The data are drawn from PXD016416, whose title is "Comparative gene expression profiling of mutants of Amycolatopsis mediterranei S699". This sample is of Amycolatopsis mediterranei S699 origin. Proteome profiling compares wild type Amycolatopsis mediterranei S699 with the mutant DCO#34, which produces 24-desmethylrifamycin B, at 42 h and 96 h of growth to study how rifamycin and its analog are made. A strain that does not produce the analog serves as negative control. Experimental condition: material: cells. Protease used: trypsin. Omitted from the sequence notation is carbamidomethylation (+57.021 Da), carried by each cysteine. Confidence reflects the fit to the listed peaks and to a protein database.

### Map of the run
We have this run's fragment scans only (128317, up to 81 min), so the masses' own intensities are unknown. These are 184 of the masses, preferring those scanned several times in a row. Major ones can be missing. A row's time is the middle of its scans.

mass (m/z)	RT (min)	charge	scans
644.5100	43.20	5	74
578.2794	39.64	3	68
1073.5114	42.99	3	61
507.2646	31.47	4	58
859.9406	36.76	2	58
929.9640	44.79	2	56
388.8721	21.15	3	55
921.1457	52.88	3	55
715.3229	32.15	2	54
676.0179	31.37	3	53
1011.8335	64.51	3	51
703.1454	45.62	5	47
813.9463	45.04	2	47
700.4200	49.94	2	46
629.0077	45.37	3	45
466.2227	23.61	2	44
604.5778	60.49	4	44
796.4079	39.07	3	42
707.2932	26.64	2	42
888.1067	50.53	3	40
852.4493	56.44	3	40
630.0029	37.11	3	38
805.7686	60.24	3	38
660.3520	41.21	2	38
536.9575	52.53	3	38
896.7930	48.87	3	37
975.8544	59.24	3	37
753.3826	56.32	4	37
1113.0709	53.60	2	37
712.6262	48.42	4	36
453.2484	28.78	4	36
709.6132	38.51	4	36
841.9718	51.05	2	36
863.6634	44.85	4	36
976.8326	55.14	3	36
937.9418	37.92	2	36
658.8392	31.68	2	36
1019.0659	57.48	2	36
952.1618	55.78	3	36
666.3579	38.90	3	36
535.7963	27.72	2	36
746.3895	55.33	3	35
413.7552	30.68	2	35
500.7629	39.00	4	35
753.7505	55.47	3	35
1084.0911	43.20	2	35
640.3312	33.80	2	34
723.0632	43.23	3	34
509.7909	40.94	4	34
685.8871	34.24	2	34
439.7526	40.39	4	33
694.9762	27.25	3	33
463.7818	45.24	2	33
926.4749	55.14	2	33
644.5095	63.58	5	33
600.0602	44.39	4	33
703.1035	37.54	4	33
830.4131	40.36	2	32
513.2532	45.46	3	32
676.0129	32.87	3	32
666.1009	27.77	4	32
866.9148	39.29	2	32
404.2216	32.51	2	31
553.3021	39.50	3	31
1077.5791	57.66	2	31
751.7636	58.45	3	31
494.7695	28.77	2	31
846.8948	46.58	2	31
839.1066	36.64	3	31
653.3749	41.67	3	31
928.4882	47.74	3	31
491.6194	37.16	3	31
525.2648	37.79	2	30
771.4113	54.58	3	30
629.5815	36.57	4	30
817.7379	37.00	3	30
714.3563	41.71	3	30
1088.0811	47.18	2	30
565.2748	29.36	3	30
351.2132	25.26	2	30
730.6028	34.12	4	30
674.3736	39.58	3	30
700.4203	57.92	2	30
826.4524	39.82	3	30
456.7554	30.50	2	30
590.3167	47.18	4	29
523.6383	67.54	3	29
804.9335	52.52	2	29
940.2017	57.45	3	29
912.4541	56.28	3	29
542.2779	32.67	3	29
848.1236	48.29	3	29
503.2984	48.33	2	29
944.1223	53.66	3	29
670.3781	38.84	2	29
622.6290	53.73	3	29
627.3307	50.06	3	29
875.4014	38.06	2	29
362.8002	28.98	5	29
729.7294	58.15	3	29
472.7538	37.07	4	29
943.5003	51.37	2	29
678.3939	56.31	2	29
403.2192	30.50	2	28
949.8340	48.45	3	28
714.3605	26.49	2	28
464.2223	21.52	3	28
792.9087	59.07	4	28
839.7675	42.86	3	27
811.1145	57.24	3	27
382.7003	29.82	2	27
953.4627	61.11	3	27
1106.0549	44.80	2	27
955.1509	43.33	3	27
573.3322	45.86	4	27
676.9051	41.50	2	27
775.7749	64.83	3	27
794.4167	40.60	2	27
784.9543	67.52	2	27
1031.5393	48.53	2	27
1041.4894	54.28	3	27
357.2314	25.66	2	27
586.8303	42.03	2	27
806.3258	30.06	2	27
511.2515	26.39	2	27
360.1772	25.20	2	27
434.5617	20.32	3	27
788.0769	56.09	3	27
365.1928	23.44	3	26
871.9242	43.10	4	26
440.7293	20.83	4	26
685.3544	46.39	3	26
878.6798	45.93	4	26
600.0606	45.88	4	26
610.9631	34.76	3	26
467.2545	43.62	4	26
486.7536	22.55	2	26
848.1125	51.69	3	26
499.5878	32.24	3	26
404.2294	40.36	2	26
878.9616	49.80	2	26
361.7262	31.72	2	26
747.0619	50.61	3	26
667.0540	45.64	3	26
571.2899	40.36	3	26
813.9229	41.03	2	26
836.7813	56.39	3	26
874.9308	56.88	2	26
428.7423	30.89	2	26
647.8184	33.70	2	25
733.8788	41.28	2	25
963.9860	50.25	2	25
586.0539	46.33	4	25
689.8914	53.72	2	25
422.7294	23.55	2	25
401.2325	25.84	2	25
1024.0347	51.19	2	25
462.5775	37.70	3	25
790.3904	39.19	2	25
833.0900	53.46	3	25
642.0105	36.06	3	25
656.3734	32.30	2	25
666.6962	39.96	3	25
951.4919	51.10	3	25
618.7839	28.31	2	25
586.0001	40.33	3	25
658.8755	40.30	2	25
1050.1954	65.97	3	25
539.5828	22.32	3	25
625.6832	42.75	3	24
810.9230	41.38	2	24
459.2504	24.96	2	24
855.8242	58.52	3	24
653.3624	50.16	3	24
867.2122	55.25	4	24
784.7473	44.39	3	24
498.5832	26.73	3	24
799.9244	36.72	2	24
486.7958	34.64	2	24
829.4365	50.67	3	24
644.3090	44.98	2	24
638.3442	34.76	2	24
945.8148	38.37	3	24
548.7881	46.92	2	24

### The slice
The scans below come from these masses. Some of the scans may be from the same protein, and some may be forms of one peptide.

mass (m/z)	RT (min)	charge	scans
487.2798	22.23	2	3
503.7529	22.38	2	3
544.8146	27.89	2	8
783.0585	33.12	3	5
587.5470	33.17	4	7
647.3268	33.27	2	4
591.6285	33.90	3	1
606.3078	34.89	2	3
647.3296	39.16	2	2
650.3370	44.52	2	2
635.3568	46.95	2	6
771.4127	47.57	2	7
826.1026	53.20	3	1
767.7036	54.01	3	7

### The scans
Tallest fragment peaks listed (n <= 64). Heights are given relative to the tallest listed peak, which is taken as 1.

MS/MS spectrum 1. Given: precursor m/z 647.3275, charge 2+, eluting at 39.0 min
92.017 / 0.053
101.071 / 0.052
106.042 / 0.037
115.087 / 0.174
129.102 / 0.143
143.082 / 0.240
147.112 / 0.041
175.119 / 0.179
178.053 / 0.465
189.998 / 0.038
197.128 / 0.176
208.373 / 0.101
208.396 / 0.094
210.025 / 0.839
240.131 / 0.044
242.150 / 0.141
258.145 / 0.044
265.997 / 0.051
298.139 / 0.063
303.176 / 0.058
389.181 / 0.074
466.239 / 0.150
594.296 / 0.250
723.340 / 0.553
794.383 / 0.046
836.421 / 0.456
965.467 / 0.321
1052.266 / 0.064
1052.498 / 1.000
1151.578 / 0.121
Interpretation: AAVSEIEQYQR
Estimated confidence: 99%
Protein: histidine kinase (RAM_12665, A0A9R0U7W1)
Peak assignments: {"101.071": "imm Q", "115.087": "a2", "143.082": "b2", "175.119": "y1", "242.150": "b3", "258.145": "int(AVS)", "303.176": "y2", "466.239": "y3", "594.296": "y4", "723.340": "y5", "836.421": "y6", "965.467": "y7", "1052.498": "y8"}

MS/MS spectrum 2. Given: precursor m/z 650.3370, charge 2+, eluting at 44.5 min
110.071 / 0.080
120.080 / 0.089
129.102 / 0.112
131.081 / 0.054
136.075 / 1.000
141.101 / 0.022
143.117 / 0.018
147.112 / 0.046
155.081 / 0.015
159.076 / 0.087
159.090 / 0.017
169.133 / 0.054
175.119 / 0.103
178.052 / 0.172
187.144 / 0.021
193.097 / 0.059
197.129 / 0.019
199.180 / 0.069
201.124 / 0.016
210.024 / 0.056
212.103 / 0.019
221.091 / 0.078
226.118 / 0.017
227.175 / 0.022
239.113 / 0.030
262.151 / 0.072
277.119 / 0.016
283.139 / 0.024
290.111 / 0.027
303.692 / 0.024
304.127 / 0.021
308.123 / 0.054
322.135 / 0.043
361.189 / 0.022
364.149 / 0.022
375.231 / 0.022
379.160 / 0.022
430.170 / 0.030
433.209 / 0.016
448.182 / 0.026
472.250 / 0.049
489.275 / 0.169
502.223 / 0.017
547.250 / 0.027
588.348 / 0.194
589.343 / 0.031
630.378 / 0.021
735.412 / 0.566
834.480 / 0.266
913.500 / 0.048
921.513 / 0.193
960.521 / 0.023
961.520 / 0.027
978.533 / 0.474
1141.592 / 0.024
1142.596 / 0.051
Interpretation: TGYGSVFVNLSR
Estimated confidence: 99%
Protein: histidine kinase (RAM_12665, A0A9R0U7W1)
Peak assignments: {"120.080": "imm F", "131.081": "a2", "136.075": "imm Y", "159.076": "b2", "175.119": "y1", "193.097": "int(GY-CO)", "201.124": "int(LS)", "221.091": "int(GY)", "262.151": "y2", "290.111": "int(YGS-H2O)", "304.127": "b3-H2O", "308.123": "int(YGS)", "322.135": "b3", "375.231": "y3", "379.160": "b4", "448.182": "b5-H2O", "472.250": "y4-NH3", "489.275": "y4", "547.250": "b6-H2O", "588.348": "y5", "735.412": "y6", "834.480": "y7", "921.513": "y8", "960.521": "y9-H2O", "961.520": "y9-H2O isotope", "978.533": "y9", "1141.592": "y10"}

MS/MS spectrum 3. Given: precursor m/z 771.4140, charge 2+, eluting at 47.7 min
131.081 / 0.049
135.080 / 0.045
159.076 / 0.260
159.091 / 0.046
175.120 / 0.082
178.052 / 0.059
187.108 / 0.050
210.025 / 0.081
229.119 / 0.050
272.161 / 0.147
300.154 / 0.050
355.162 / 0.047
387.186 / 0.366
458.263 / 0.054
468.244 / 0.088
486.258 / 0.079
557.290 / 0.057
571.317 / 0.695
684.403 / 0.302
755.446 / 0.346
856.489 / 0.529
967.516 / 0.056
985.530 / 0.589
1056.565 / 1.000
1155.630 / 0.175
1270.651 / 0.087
Interpretation: SALDVAETALPEAVR
Estimated confidence: 99%
Protein: histidine kinase (RAM_12665, A0A9R0U7W1)
Peak assignments: {"131.081": "a2", "159.076": "b2", "175.120": "y1", "229.119": "int(LD)", "272.161": "b3", "300.154": "int(ALD)", "387.186": "b4", "458.263": "a5", "468.244": "b5-H2O", "486.258": "b5", "557.290": "b6", "571.317": "y5", "684.403": "y6", "755.446": "y7", "856.489": "y8", "967.516": "y9-H2O", "985.530": "y9", "1056.565": "y10", "1155.630": "y11", "1270.651": "y12"}

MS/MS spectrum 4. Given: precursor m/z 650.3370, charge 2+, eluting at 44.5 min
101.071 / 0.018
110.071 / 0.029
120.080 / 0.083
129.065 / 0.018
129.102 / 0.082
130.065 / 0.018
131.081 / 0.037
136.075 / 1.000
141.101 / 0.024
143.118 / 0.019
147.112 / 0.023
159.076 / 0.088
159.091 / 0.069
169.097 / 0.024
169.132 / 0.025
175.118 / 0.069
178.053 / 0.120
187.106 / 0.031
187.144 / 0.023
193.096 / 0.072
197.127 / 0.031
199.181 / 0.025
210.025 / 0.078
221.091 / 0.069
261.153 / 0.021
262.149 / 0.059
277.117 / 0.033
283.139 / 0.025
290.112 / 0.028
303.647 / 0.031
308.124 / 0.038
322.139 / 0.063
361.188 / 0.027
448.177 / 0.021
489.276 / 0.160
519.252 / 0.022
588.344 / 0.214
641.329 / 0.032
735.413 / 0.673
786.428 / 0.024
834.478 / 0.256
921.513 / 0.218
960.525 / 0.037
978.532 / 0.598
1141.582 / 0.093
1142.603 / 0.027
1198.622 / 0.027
The same precursor as scan 2 and at about the same time. Shared peaks include scan 2's y1, y2, y4, y5, y6, y7, y8 and y9.
Interpretation: TGYGSVFVNLSR
Estimated confidence: 99%
Protein: histidine kinase (RAM_12665, A0A9R0U7W1)
Peak assignments: {"120.080": "imm F", "131.081": "a2", "136.075": "imm Y", "159.076": "b2", "169.097": "int(SV-H2O)", "175.118": "y1", "187.106": "int(SV)", "193.096": "int(GY-CO)", "221.091": "int(GY)", "262.149": "y2", "290.112": "int(YGS-H2O)", "308.124": "int(YGS)", "322.139": "b3", "361.188": "int(FVN)", "448.177": "b5-H2O", "489.276": "y4", "588.344": "y5", "641.329": "precursor-H2O++", "735.413": "y6", "834.478": "y7", "921.513": "y8", "960.525": "y9-H2O", "978.532": "y9", "1198.622": "y11"}

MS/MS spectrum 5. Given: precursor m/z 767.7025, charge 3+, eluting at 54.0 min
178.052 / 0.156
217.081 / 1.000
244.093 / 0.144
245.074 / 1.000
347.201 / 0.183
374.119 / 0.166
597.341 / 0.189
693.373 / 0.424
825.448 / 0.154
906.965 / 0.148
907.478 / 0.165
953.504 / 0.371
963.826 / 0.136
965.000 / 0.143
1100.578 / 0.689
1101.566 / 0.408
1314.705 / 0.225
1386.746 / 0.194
Interpretation: DEEDADQLATLFQLDHLATR
Estimated confidence: 90%
Protein: histidine kinase (RAM_12665, A0A9R0U7W1)
Peak assignments: {"217.081": "a2", "244.093": "int(DQ)", "245.074": "b2", "347.201": "y3", "374.119": "b3", "597.341": "y5", "693.373": "y12++", "825.448": "y7", "953.504": "y8", "1100.578": "y9", "1314.705": "y11"}

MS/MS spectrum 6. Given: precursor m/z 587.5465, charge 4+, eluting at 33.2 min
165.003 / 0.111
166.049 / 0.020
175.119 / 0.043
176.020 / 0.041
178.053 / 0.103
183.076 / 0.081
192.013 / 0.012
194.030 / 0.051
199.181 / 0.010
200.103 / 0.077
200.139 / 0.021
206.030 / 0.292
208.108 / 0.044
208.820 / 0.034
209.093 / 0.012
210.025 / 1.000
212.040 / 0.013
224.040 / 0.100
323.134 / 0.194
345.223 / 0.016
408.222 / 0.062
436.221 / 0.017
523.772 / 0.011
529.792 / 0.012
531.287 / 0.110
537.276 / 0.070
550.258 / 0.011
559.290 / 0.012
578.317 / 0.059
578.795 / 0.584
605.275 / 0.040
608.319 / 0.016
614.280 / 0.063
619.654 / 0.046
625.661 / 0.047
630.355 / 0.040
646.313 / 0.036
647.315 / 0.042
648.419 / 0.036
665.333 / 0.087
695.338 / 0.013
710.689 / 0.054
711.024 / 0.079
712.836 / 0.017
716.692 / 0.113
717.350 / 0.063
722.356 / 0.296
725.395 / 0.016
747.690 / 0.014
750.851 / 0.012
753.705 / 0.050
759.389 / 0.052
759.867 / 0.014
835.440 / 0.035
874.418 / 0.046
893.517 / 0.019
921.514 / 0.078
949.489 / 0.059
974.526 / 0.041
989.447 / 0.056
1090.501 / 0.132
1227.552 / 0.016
Interpretation: AQGTDVRPVPVHTDDEVGEVAR
Estimated confidence: 99%
Protein: histidine kinase (RAM_12665, A0A9R0U7W1)
Peak assignments: {"175.119": "y1", "183.076": "b2-NH3", "200.103": "b2", "345.223": "y3", "531.287": "y5", "605.275": "y11-H2O++", "614.280": "y11++", "625.661": "y17+++", "630.355": "y6", "716.692": "y20+++", "759.389": "y7", "874.418": "y8", "989.447": "y9", "1090.501": "y10", "1227.552": "y11"}
Apparently also in the isolation window: QPNLGGAGGFTR/2 at m/z 587.80, with y5 537.276, y7 665.333, y8 722.356, y9 835.440

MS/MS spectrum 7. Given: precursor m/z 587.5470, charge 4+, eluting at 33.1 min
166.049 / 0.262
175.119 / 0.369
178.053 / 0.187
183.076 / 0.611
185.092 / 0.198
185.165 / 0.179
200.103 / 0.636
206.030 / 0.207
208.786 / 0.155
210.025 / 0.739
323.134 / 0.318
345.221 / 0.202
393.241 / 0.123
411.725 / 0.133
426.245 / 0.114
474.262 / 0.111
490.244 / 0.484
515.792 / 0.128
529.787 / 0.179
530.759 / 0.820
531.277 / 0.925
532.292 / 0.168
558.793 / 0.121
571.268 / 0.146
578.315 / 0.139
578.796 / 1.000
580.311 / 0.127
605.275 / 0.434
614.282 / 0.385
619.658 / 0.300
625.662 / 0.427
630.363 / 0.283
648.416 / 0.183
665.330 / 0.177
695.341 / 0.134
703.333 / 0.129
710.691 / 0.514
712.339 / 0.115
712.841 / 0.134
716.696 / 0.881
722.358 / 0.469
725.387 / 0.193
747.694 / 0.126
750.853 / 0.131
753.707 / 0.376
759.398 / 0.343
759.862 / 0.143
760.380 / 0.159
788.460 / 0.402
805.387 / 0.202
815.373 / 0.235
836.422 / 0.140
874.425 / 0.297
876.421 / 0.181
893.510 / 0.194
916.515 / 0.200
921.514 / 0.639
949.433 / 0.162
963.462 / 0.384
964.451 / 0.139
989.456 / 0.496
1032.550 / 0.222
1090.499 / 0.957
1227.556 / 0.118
Same precursor as scan 6 and at about the same time. Shared peaks include scan 6's y7, y8, y9, y10, y11, y11++, y17+++ and y20+++.
Interpretation: AQGTDVRPVPVHTDDEVGEVAR
Estimated confidence: 99%
Protein: histidine kinase (RAM_12665, A0A9R0U7W1)
Peak assignments: {"175.119": "y1", "183.076": "b2-NH3", "200.103": "b2", "345.221": "y3", "474.262": "y4", "605.275": "y11-H2O++", "614.282": "y11++", "625.662": "y17+++", "630.363": "y6", "703.333": "y13-H2O++", "712.339": "y13++", "712.841": "y13++ isotope", "716.696": "y20+++", "759.398": "y7", "874.425": "y8", "989.456": "y9", "1090.499": "y10", "1227.556": "y11"}

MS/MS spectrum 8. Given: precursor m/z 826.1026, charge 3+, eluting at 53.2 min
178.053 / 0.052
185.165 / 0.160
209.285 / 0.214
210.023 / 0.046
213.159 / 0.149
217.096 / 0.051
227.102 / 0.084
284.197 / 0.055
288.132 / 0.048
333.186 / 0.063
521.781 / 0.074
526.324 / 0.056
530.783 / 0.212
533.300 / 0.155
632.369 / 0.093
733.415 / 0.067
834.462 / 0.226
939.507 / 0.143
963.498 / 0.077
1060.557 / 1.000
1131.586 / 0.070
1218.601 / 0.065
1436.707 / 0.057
Interpretation: LVAELLDNATAFSAPETTVTVASR
Estimated confidence: 99%
Protein: histidine kinase (RAM_12665, A0A9R0U7W1)
Peak assignments: {"185.165": "a2", "213.159": "b2", "227.102": "int(PE)", "284.197": "b3", "333.186": "y3", "521.781": "y10-H2O++", "526.324": "b5", "530.783": "y10++", "533.300": "y5", "632.369": "y6", "733.415": "y7", "834.462": "y8", "939.507": "b9", "963.498": "y9", "1060.557": "y10", "1131.586": "y11"}

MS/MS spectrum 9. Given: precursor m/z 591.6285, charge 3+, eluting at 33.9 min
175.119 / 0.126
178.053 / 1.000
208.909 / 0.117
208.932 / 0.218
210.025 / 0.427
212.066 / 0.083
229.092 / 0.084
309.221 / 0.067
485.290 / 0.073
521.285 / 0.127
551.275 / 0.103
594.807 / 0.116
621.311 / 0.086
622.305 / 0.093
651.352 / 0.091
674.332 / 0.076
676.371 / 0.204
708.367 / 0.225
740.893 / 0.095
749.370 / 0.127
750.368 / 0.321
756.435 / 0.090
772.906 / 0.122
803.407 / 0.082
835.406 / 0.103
Interpretation: NNENLM[Oxidation]VLSGAEPGRR
Estimated confidence: 90%
Protein: histidine kinase (RAM_12665, A0A9R0U7W1)
Peak assignments: {"175.119": "y1", "212.066": "b2-NH3", "229.092": "b2", "485.290": "y4", "521.285": "y10++", "594.807": "y11++", "651.352": "y12++", "676.371": "y13-CH4SO++", "708.367": "y13++", "740.893": "y14-CH4SO++", "772.906": "y14++"}

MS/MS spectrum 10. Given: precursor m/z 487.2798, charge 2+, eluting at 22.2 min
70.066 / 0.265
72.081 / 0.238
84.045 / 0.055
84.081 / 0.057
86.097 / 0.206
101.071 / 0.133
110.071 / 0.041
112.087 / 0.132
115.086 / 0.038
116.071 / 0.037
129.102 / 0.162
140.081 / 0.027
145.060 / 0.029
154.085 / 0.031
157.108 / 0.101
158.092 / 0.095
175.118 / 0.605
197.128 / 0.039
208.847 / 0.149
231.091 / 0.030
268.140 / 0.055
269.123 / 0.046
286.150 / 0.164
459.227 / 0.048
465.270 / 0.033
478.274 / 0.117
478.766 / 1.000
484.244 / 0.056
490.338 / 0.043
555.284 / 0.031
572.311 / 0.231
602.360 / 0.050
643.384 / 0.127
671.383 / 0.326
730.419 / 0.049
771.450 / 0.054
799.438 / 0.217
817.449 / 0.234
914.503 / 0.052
Interpretation: RSQSLVQR
Estimated confidence: 99%
Protein: histidine kinase (RAM_12665, A0A9R0U7W1)
Peak assignments: {"72.081": "imm V", "84.045": "imm Q-NH3", "86.097": "imm L/I", "101.071": "imm Q", "112.087": "imm R-NH3", "157.108": "y1-H2O", "158.092": "y1-NH3", "175.118": "y1", "286.150": "y2-NH3", "459.227": "b4", "478.274": "precursor-H2O++", "478.766": "precursor-NH3++", "555.284": "b5-NH3", "572.311": "b5", "602.360": "y5", "643.384": "a6", "671.383": "b6", "730.419": "y6", "799.438": "b7", "817.449": "y7"}

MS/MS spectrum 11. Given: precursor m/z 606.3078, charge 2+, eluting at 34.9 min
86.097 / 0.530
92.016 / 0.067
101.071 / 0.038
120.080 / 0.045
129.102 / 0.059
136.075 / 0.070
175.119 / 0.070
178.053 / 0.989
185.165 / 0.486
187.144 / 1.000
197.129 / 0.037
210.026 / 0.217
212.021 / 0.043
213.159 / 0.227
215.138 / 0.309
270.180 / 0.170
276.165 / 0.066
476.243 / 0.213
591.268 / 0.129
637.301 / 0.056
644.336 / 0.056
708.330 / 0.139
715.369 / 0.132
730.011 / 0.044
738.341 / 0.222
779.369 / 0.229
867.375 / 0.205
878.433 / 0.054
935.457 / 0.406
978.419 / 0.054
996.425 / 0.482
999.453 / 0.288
Interpretation: IVGYAASDLM[Oxidation]R
Estimated confidence: 99%
Protein: histidine kinase (RAM_12665, A0A9R0U7W1)
Peak assignments: {"86.097": "imm L/I", "136.075": "imm Y", "175.119": "y1", "185.165": "a2", "213.159": "b2", "270.180": "b3", "637.301": "y5", "644.336": "b7-H2O", "708.330": "y6", "715.369": "y7-CH4SO", "779.369": "y7", "878.433": "y8-CH4SO", "935.457": "y9-CH4SO", "999.453": "y9"}
Apparently also in the isolation window: TLEEFDAETR/2 at m/z 605.78, with b2 215.138, y2 276.165, y4 476.243, y5 591.268, y6 738.341, y7 867.375, y8 996.425

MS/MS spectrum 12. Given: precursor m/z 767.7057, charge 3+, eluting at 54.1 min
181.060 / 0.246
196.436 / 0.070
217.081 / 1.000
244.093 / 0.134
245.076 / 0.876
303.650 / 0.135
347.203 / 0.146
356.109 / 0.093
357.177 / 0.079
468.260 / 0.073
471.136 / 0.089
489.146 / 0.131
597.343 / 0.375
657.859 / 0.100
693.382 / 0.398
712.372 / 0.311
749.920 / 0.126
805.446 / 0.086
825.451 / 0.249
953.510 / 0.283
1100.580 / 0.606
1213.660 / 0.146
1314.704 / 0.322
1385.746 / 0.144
The same precursor as scan 5 and at about the same time. The peaks in common include scan 5's b2, y3, y5, y7, y8, y9, y11 and y12++.
Interpretation: DEEDADQLATLFQLDHLATR
Estimated confidence: 99%
Protein: histidine kinase (RAM_12665, A0A9R0U7W1)
Peak assignments: {"217.081": "a2", "244.093": "int(DQ)", "245.076": "b2", "347.203": "y3", "356.109": "b3-H2O", "357.177": "int(DQL)", "468.260": "y8-H2O++", "471.136": "b4-H2O", "489.146": "b4", "597.343": "y5", "657.859": "y11++", "693.382": "y12++", "712.372": "y6", "749.920": "y13++", "805.446": "y14-NH3++", "825.451": "y7", "953.510": "y8", "1100.580": "y9", "1213.660": "y10", "1314.704": "y11", "1385.746": "y12"}

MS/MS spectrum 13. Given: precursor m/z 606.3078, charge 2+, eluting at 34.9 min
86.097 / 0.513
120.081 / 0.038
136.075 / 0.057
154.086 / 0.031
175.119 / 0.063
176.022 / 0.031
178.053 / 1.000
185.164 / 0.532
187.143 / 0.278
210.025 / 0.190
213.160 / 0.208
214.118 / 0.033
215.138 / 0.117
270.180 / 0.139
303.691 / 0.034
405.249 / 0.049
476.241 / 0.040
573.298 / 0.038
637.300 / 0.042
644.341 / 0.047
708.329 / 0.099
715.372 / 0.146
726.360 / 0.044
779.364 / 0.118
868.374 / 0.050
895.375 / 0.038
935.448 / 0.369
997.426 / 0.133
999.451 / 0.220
The same precursor as scan 11 and at about the same time. Recurring here: that scan's b2, b3, y1, y5, y6, y7 and y9.
Interpretation: IVGYAASDLM[Oxidation]R
Estimated confidence: 99%
Protein: histidine kinase (RAM_12665, A0A9R0U7W1)
Peak assignments: {"86.097": "imm L/I", "136.075": "imm Y", "175.119": "y1", "185.164": "a2", "213.160": "b2", "270.180": "b3", "573.298": "y5-CH4SO", "637.300": "y5", "644.341": "b7-H2O", "708.329": "y6", "715.372": "y7-CH4SO", "779.364": "y7", "999.451": "y9"}

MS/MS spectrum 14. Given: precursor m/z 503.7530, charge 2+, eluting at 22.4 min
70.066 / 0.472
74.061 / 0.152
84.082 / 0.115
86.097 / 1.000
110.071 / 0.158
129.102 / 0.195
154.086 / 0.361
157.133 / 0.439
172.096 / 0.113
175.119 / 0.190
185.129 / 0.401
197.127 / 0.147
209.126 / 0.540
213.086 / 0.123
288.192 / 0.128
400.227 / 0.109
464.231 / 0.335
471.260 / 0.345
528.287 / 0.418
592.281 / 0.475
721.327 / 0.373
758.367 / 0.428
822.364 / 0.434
Interpretation: LATEQAAM[Oxidation]R
Estimated confidence: 99%
Protein: histidine kinase (RAM_12665, A0A9R0U7W1)
Peak assignments: {"74.061": "imm T", "86.097": "imm L/I", "157.133": "a2", "175.119": "y1", "185.129": "b2", "400.227": "y4-CH4SO", "464.231": "y4", "528.287": "y5-CH4SO", "592.281": "y5", "721.327": "y6", "822.364": "y7"}

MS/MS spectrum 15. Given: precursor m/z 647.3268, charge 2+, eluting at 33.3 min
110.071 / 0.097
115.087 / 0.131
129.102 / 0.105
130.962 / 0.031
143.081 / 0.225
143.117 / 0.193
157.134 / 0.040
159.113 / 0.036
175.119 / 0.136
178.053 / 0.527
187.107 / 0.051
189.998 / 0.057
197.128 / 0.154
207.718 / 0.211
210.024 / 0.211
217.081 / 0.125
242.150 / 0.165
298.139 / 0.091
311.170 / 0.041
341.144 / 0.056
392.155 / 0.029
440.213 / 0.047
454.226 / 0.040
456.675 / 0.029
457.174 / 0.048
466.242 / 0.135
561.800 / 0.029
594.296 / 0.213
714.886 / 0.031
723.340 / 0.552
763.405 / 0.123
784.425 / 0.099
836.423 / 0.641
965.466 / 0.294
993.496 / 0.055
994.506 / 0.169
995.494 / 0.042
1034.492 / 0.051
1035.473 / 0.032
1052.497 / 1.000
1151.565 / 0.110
The same precursor as scan 1, but 6 min earlier. The peaks in common include scan 1's b3, y1, y3, y4, y5, y6, y7 and y8.
Interpretation: AAVSEIEQYQR
Estimated confidence: 99%
Protein: histidine kinase (RAM_12665, A0A9R0U7W1)
Peak assignments: {"115.087": "a2", "143.081": "b2", "159.113": "int(VS-CO)", "175.119": "y1", "187.107": "int(VS)", "217.081": "int(SE)", "242.150": "b3", "311.170": "b4-H2O", "440.213": "b5-H2O", "466.242": "y3", "594.296": "y4", "723.340": "y5", "836.423": "y6", "965.466": "y7", "1034.492": "y8-H2O", "1035.473": "y8-NH3", "1052.497": "y8", "1151.565": "y9"}

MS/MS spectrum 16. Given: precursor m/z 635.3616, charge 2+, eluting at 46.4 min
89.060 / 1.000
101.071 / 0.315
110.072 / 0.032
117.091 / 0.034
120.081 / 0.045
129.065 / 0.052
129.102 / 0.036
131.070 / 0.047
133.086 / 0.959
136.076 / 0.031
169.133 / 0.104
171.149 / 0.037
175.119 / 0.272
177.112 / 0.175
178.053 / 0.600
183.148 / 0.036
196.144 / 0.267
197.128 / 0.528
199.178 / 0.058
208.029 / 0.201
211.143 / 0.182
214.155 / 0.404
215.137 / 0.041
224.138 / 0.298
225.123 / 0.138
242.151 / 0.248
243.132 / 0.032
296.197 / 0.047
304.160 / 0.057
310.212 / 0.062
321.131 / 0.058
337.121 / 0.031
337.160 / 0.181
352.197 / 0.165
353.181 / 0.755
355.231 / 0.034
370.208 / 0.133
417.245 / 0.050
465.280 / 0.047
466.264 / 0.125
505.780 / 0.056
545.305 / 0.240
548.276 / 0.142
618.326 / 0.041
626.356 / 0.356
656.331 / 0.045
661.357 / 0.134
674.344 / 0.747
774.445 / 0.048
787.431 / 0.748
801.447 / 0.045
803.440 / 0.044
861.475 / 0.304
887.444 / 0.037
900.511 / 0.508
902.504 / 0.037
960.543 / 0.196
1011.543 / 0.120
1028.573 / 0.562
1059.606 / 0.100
Interpretation: QLQLIEQLER
Estimated confidence: 99%
Protein: histidine kinase (RAM_12665, A0A9R0U7W1)
Peak assignments: {"101.071": "a1", "175.119": "y1", "214.155": "a2", "215.137": "int(IE-CO)", "224.138": "b2-H2O", "225.123": "b2-NH3", "242.151": "b2", "243.132": "int(IE)", "304.160": "y2", "352.197": "b3-H2O", "353.181": "b3-NH3", "355.231": "int(LQL)", "370.208": "b3", "417.245": "y3", "465.280": "b4-H2O", "466.264": "b4-NH3", "505.780": "y8-H2O++", "545.305": "y4", "626.356": "precursor-H2O++", "656.331": "y5-H2O", "674.344": "y5", "787.431": "y6", "900.511": "y7", "1011.543": "y8-NH3", "1028.573": "y8"}

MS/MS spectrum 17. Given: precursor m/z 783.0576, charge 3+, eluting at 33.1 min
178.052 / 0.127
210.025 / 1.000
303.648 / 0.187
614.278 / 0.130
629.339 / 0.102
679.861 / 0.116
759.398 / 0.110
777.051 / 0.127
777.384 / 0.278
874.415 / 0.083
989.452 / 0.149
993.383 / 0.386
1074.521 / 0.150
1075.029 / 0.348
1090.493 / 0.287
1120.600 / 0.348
The same neutral mass as scan 6, in a different charge state and at about the same time. The peaks in common include scan 6's y7, y8, y9, y10 and y11++.
Interpretation: AQGTDVRPVPVHTDDEVGEVAR
Estimated confidence: 90%
Protein: histidine kinase (RAM_12665, A0A9R0U7W1)
Peak assignments: {"614.278": "y11++", "629.339": "b12++", "679.861": "b13++", "759.398": "y7", "777.051": "precursor-H2O+++", "777.384": "precursor-NH3+++", "874.415": "y8", "989.452": "y9", "1074.521": "y20++", "1075.029": "y20++ isotope", "1090.493": "y10", "1120.600": "b11"}

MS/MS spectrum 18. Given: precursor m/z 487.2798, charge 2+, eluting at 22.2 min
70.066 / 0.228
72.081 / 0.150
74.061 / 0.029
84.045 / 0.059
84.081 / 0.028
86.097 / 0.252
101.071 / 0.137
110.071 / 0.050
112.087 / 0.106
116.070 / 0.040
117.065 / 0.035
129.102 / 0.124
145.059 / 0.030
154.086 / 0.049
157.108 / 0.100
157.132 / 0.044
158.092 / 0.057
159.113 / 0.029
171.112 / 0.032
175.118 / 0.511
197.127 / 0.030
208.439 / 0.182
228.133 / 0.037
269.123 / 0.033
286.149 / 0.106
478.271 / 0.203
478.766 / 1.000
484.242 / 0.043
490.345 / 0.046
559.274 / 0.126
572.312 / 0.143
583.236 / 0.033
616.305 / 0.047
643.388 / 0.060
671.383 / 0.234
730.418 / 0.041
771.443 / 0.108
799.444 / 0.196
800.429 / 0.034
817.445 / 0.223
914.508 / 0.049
Same precursor as scan 10 and at about the same time. Shared peaks include scan 10's b5, b6, b7, y1, y6 and y7.
Interpretation: RSQSLVQR
Estimated confidence: 99%
Protein: histidine kinase (RAM_12665, A0A9R0U7W1)
Peak assignments: {"72.081": "imm V", "84.045": "imm Q-NH3", "86.097": "imm L/I", "101.071": "imm Q", "112.087": "imm R-NH3", "157.108": "y1-H2O", "158.092": "y1-NH3", "175.118": "y1", "228.133": "int(VQ)", "286.149": "y2-NH3", "478.271": "precursor-H2O++", "478.766": "precursor-NH3++", "572.312": "b5", "643.388": "a6", "671.383": "b6", "730.418": "y6", "771.443": "a7", "799.444": "b7", "800.429": "y7-NH3", "817.445": "y7"}

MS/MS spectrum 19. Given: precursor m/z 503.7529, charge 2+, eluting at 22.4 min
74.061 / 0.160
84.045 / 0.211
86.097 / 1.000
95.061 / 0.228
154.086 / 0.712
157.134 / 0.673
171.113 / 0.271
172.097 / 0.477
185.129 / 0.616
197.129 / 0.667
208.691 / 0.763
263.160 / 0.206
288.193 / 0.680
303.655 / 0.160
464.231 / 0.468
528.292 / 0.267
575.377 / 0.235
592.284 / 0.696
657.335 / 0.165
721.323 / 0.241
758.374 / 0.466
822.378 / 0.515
Same precursor as scan 14 and at about the same time. Recurring here: scan 14's b2, y4, y5, y6 and y7.
Interpretation: LATEQAAM[Oxidation]R
Estimated confidence: 99%
Protein: histidine kinase (RAM_12665, A0A9R0U7W1)
Peak assignments: {"74.061": "imm T", "84.045": "imm E-H2O", "86.097": "imm L/I", "157.134": "a2", "185.129": "b2", "464.231": "y4", "528.292": "y5-CH4SO", "592.284": "y5", "657.335": "y6-CH4SO", "721.323": "y6", "822.378": "y7"}

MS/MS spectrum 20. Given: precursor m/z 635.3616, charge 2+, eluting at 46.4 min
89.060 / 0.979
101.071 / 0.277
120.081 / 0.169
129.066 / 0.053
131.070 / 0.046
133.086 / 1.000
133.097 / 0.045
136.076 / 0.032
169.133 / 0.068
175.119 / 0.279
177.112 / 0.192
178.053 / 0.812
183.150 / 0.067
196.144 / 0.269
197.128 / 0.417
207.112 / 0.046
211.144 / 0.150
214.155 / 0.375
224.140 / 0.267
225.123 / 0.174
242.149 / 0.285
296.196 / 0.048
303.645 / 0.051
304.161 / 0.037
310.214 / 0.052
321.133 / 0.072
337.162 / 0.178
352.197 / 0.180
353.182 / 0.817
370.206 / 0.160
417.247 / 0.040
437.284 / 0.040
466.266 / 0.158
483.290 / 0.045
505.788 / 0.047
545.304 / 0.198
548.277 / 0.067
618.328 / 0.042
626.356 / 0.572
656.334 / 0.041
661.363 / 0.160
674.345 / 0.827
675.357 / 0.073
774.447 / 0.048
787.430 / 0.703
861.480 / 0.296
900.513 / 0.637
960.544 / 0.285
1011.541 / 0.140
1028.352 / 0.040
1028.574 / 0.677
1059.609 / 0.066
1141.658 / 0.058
Same precursor as scan 16 and at about the same time. Shared peaks include scan 16's y1, y2, y3, y4, y5, y6, y7 and y8.
Interpretation: QLQLIEQLER
Estimated confidence: 99%
Protein: histidine kinase (RAM_12665, A0A9R0U7W1)
Peak assignments: {"101.071": "a1", "175.119": "y1", "214.155": "a2", "224.140": "b2-H2O", "225.123": "b2-NH3", "242.149": "b2", "304.161": "y2", "352.197": "b3-H2O", "353.182": "b3-NH3", "370.206": "b3", "417.247": "y3", "466.266": "b4-NH3", "483.290": "b4", "505.788": "y8-H2O++", "545.304": "y4", "626.356": "precursor-H2O++", "656.334": "y5-H2O", "674.345": "y5", "787.430": "y6", "900.513": "y7", "1011.541": "y8-NH3", "1028.574": "y8", "1141.658": "y9"}

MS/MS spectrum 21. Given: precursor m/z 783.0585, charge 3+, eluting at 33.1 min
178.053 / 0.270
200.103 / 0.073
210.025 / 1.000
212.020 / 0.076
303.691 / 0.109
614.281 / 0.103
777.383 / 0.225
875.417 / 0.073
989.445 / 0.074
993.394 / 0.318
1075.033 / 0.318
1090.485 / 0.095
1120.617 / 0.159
Same precursor as scan 17 and at about the same time. Recurring here: scan 17's b11, y9, y10 and y11++.
Interpretation: AQGTDVRPVPVHTDDEVGEVAR
Estimated confidence: 60%
Competing matches: something unlisted, 40%
Protein: histidine kinase (RAM_12665, A0A9R0U7W1), if the peptide is right
Peak assignments: {"200.103": "b2", "614.281": "y11++", "777.383": "precursor-NH3+++", "989.445": "y9", "1090.485": "y10", "1120.617": "b11"}

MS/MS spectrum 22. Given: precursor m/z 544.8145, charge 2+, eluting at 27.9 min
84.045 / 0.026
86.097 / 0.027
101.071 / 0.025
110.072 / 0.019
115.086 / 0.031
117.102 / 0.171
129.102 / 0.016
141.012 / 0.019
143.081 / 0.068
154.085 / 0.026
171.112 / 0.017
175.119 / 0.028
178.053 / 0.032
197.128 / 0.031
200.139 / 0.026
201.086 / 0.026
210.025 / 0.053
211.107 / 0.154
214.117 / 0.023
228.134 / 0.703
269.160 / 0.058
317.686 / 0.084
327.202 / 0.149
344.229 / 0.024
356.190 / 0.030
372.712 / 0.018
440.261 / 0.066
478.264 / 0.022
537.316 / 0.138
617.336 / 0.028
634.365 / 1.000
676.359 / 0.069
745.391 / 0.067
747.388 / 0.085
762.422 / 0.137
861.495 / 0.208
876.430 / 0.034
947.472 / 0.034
Interpretation: VQVQPPPPAR
Estimated confidence: 99%
Protein: histidine kinase (RAM_12665, A0A9R0U7W1)
Peak assignments: {"84.045": "imm Q-NH3", "101.071": "imm Q", "175.119": "y1", "200.139": "a2", "211.107": "b2-NH3", "228.134": "b2", "269.160": "y5++", "317.686": "y6++", "327.202": "b3", "356.190": "int(QVQ)", "440.261": "y4", "537.316": "y5", "617.336": "y6-NH3", "634.365": "y6", "745.391": "y7-NH3", "762.422": "y7", "861.495": "y8"}

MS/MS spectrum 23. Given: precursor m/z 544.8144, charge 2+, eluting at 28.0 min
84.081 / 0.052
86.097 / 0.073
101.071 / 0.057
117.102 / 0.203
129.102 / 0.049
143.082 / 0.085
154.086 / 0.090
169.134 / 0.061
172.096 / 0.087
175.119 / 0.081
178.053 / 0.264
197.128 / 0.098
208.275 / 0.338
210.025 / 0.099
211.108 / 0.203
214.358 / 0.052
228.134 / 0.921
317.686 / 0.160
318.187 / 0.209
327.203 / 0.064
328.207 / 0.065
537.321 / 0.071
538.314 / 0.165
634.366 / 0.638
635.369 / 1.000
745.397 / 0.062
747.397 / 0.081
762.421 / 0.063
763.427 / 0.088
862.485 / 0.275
The same precursor as scan 22 and at about the same time. The peaks in common include that scan's b2, b3, y1, y5, y6, y6++ and y7.
Interpretation: VQVQPPPPAR
Estimated confidence: 99%
Protein: histidine kinase (RAM_12665, A0A9R0U7W1)
Peak assignments: {"101.071": "imm Q", "175.119": "y1", "211.108": "b2-NH3", "228.134": "b2", "317.686": "y6++", "327.203": "b3", "537.321": "y5", "634.366": "y6", "745.397": "y7-NH3", "762.421": "y7"}

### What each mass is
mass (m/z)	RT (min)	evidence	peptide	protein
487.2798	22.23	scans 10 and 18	RSQSLVQR	histidine kinase (A0A9R0U7W1)
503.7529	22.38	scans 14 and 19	LATEQAAM[Oxidation]R	histidine kinase (A0A9R0U7W1)
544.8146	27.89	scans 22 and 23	VQVQPPPPAR	histidine kinase (A0A9R0U7W1)
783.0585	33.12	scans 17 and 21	AQGTDVRPVPVHTDDEVGEVAR	histidine kinase (A0A9R0U7W1)
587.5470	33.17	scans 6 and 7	AQGTDVRPVPVHTDDEVGEVAR	histidine kinase (A0A9R0U7W1)
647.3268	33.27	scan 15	AAVSEIEQYQR	histidine kinase (A0A9R0U7W1)
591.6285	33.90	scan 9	NNENLM[Oxidation]VLSGAEPGRR	histidine kinase (A0A9R0U7W1)
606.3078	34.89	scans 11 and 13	IVGYAASDLM[Oxidation]R	histidine kinase (A0A9R0U7W1)
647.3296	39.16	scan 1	AAVSEIEQYQR	histidine kinase (A0A9R0U7W1)
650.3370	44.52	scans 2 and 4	TGYGSVFVNLSR	histidine kinase (A0A9R0U7W1)
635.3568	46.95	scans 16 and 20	QLQLIEQLER	histidine kinase (A0A9R0U7W1)
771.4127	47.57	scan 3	SALDVAETALPEAVR	histidine kinase (A0A9R0U7W1)
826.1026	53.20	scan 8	LVAELLDNATAFSAPETTVTVASR	histidine kinase (A0A9R0U7W1)
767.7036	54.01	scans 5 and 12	DEEDADQLATLFQLDHLATR	histidine kinase (A0A9R0U7W1)

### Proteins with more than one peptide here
- Scans 1, 2, 3, 4, 5, 6, 7, 8, 9, 10, 11, 12, 13, 14, 15, 16, 17, 18, 19, 20, 22 and 23: 12 peptides of histidine kinase (RAM_12665, A0A9R0U7W1). These scans cover residues 352-366, 373-394, 406-464, 468-483 and 496-551 of its 1329 residues. Scan 21 may belong here too.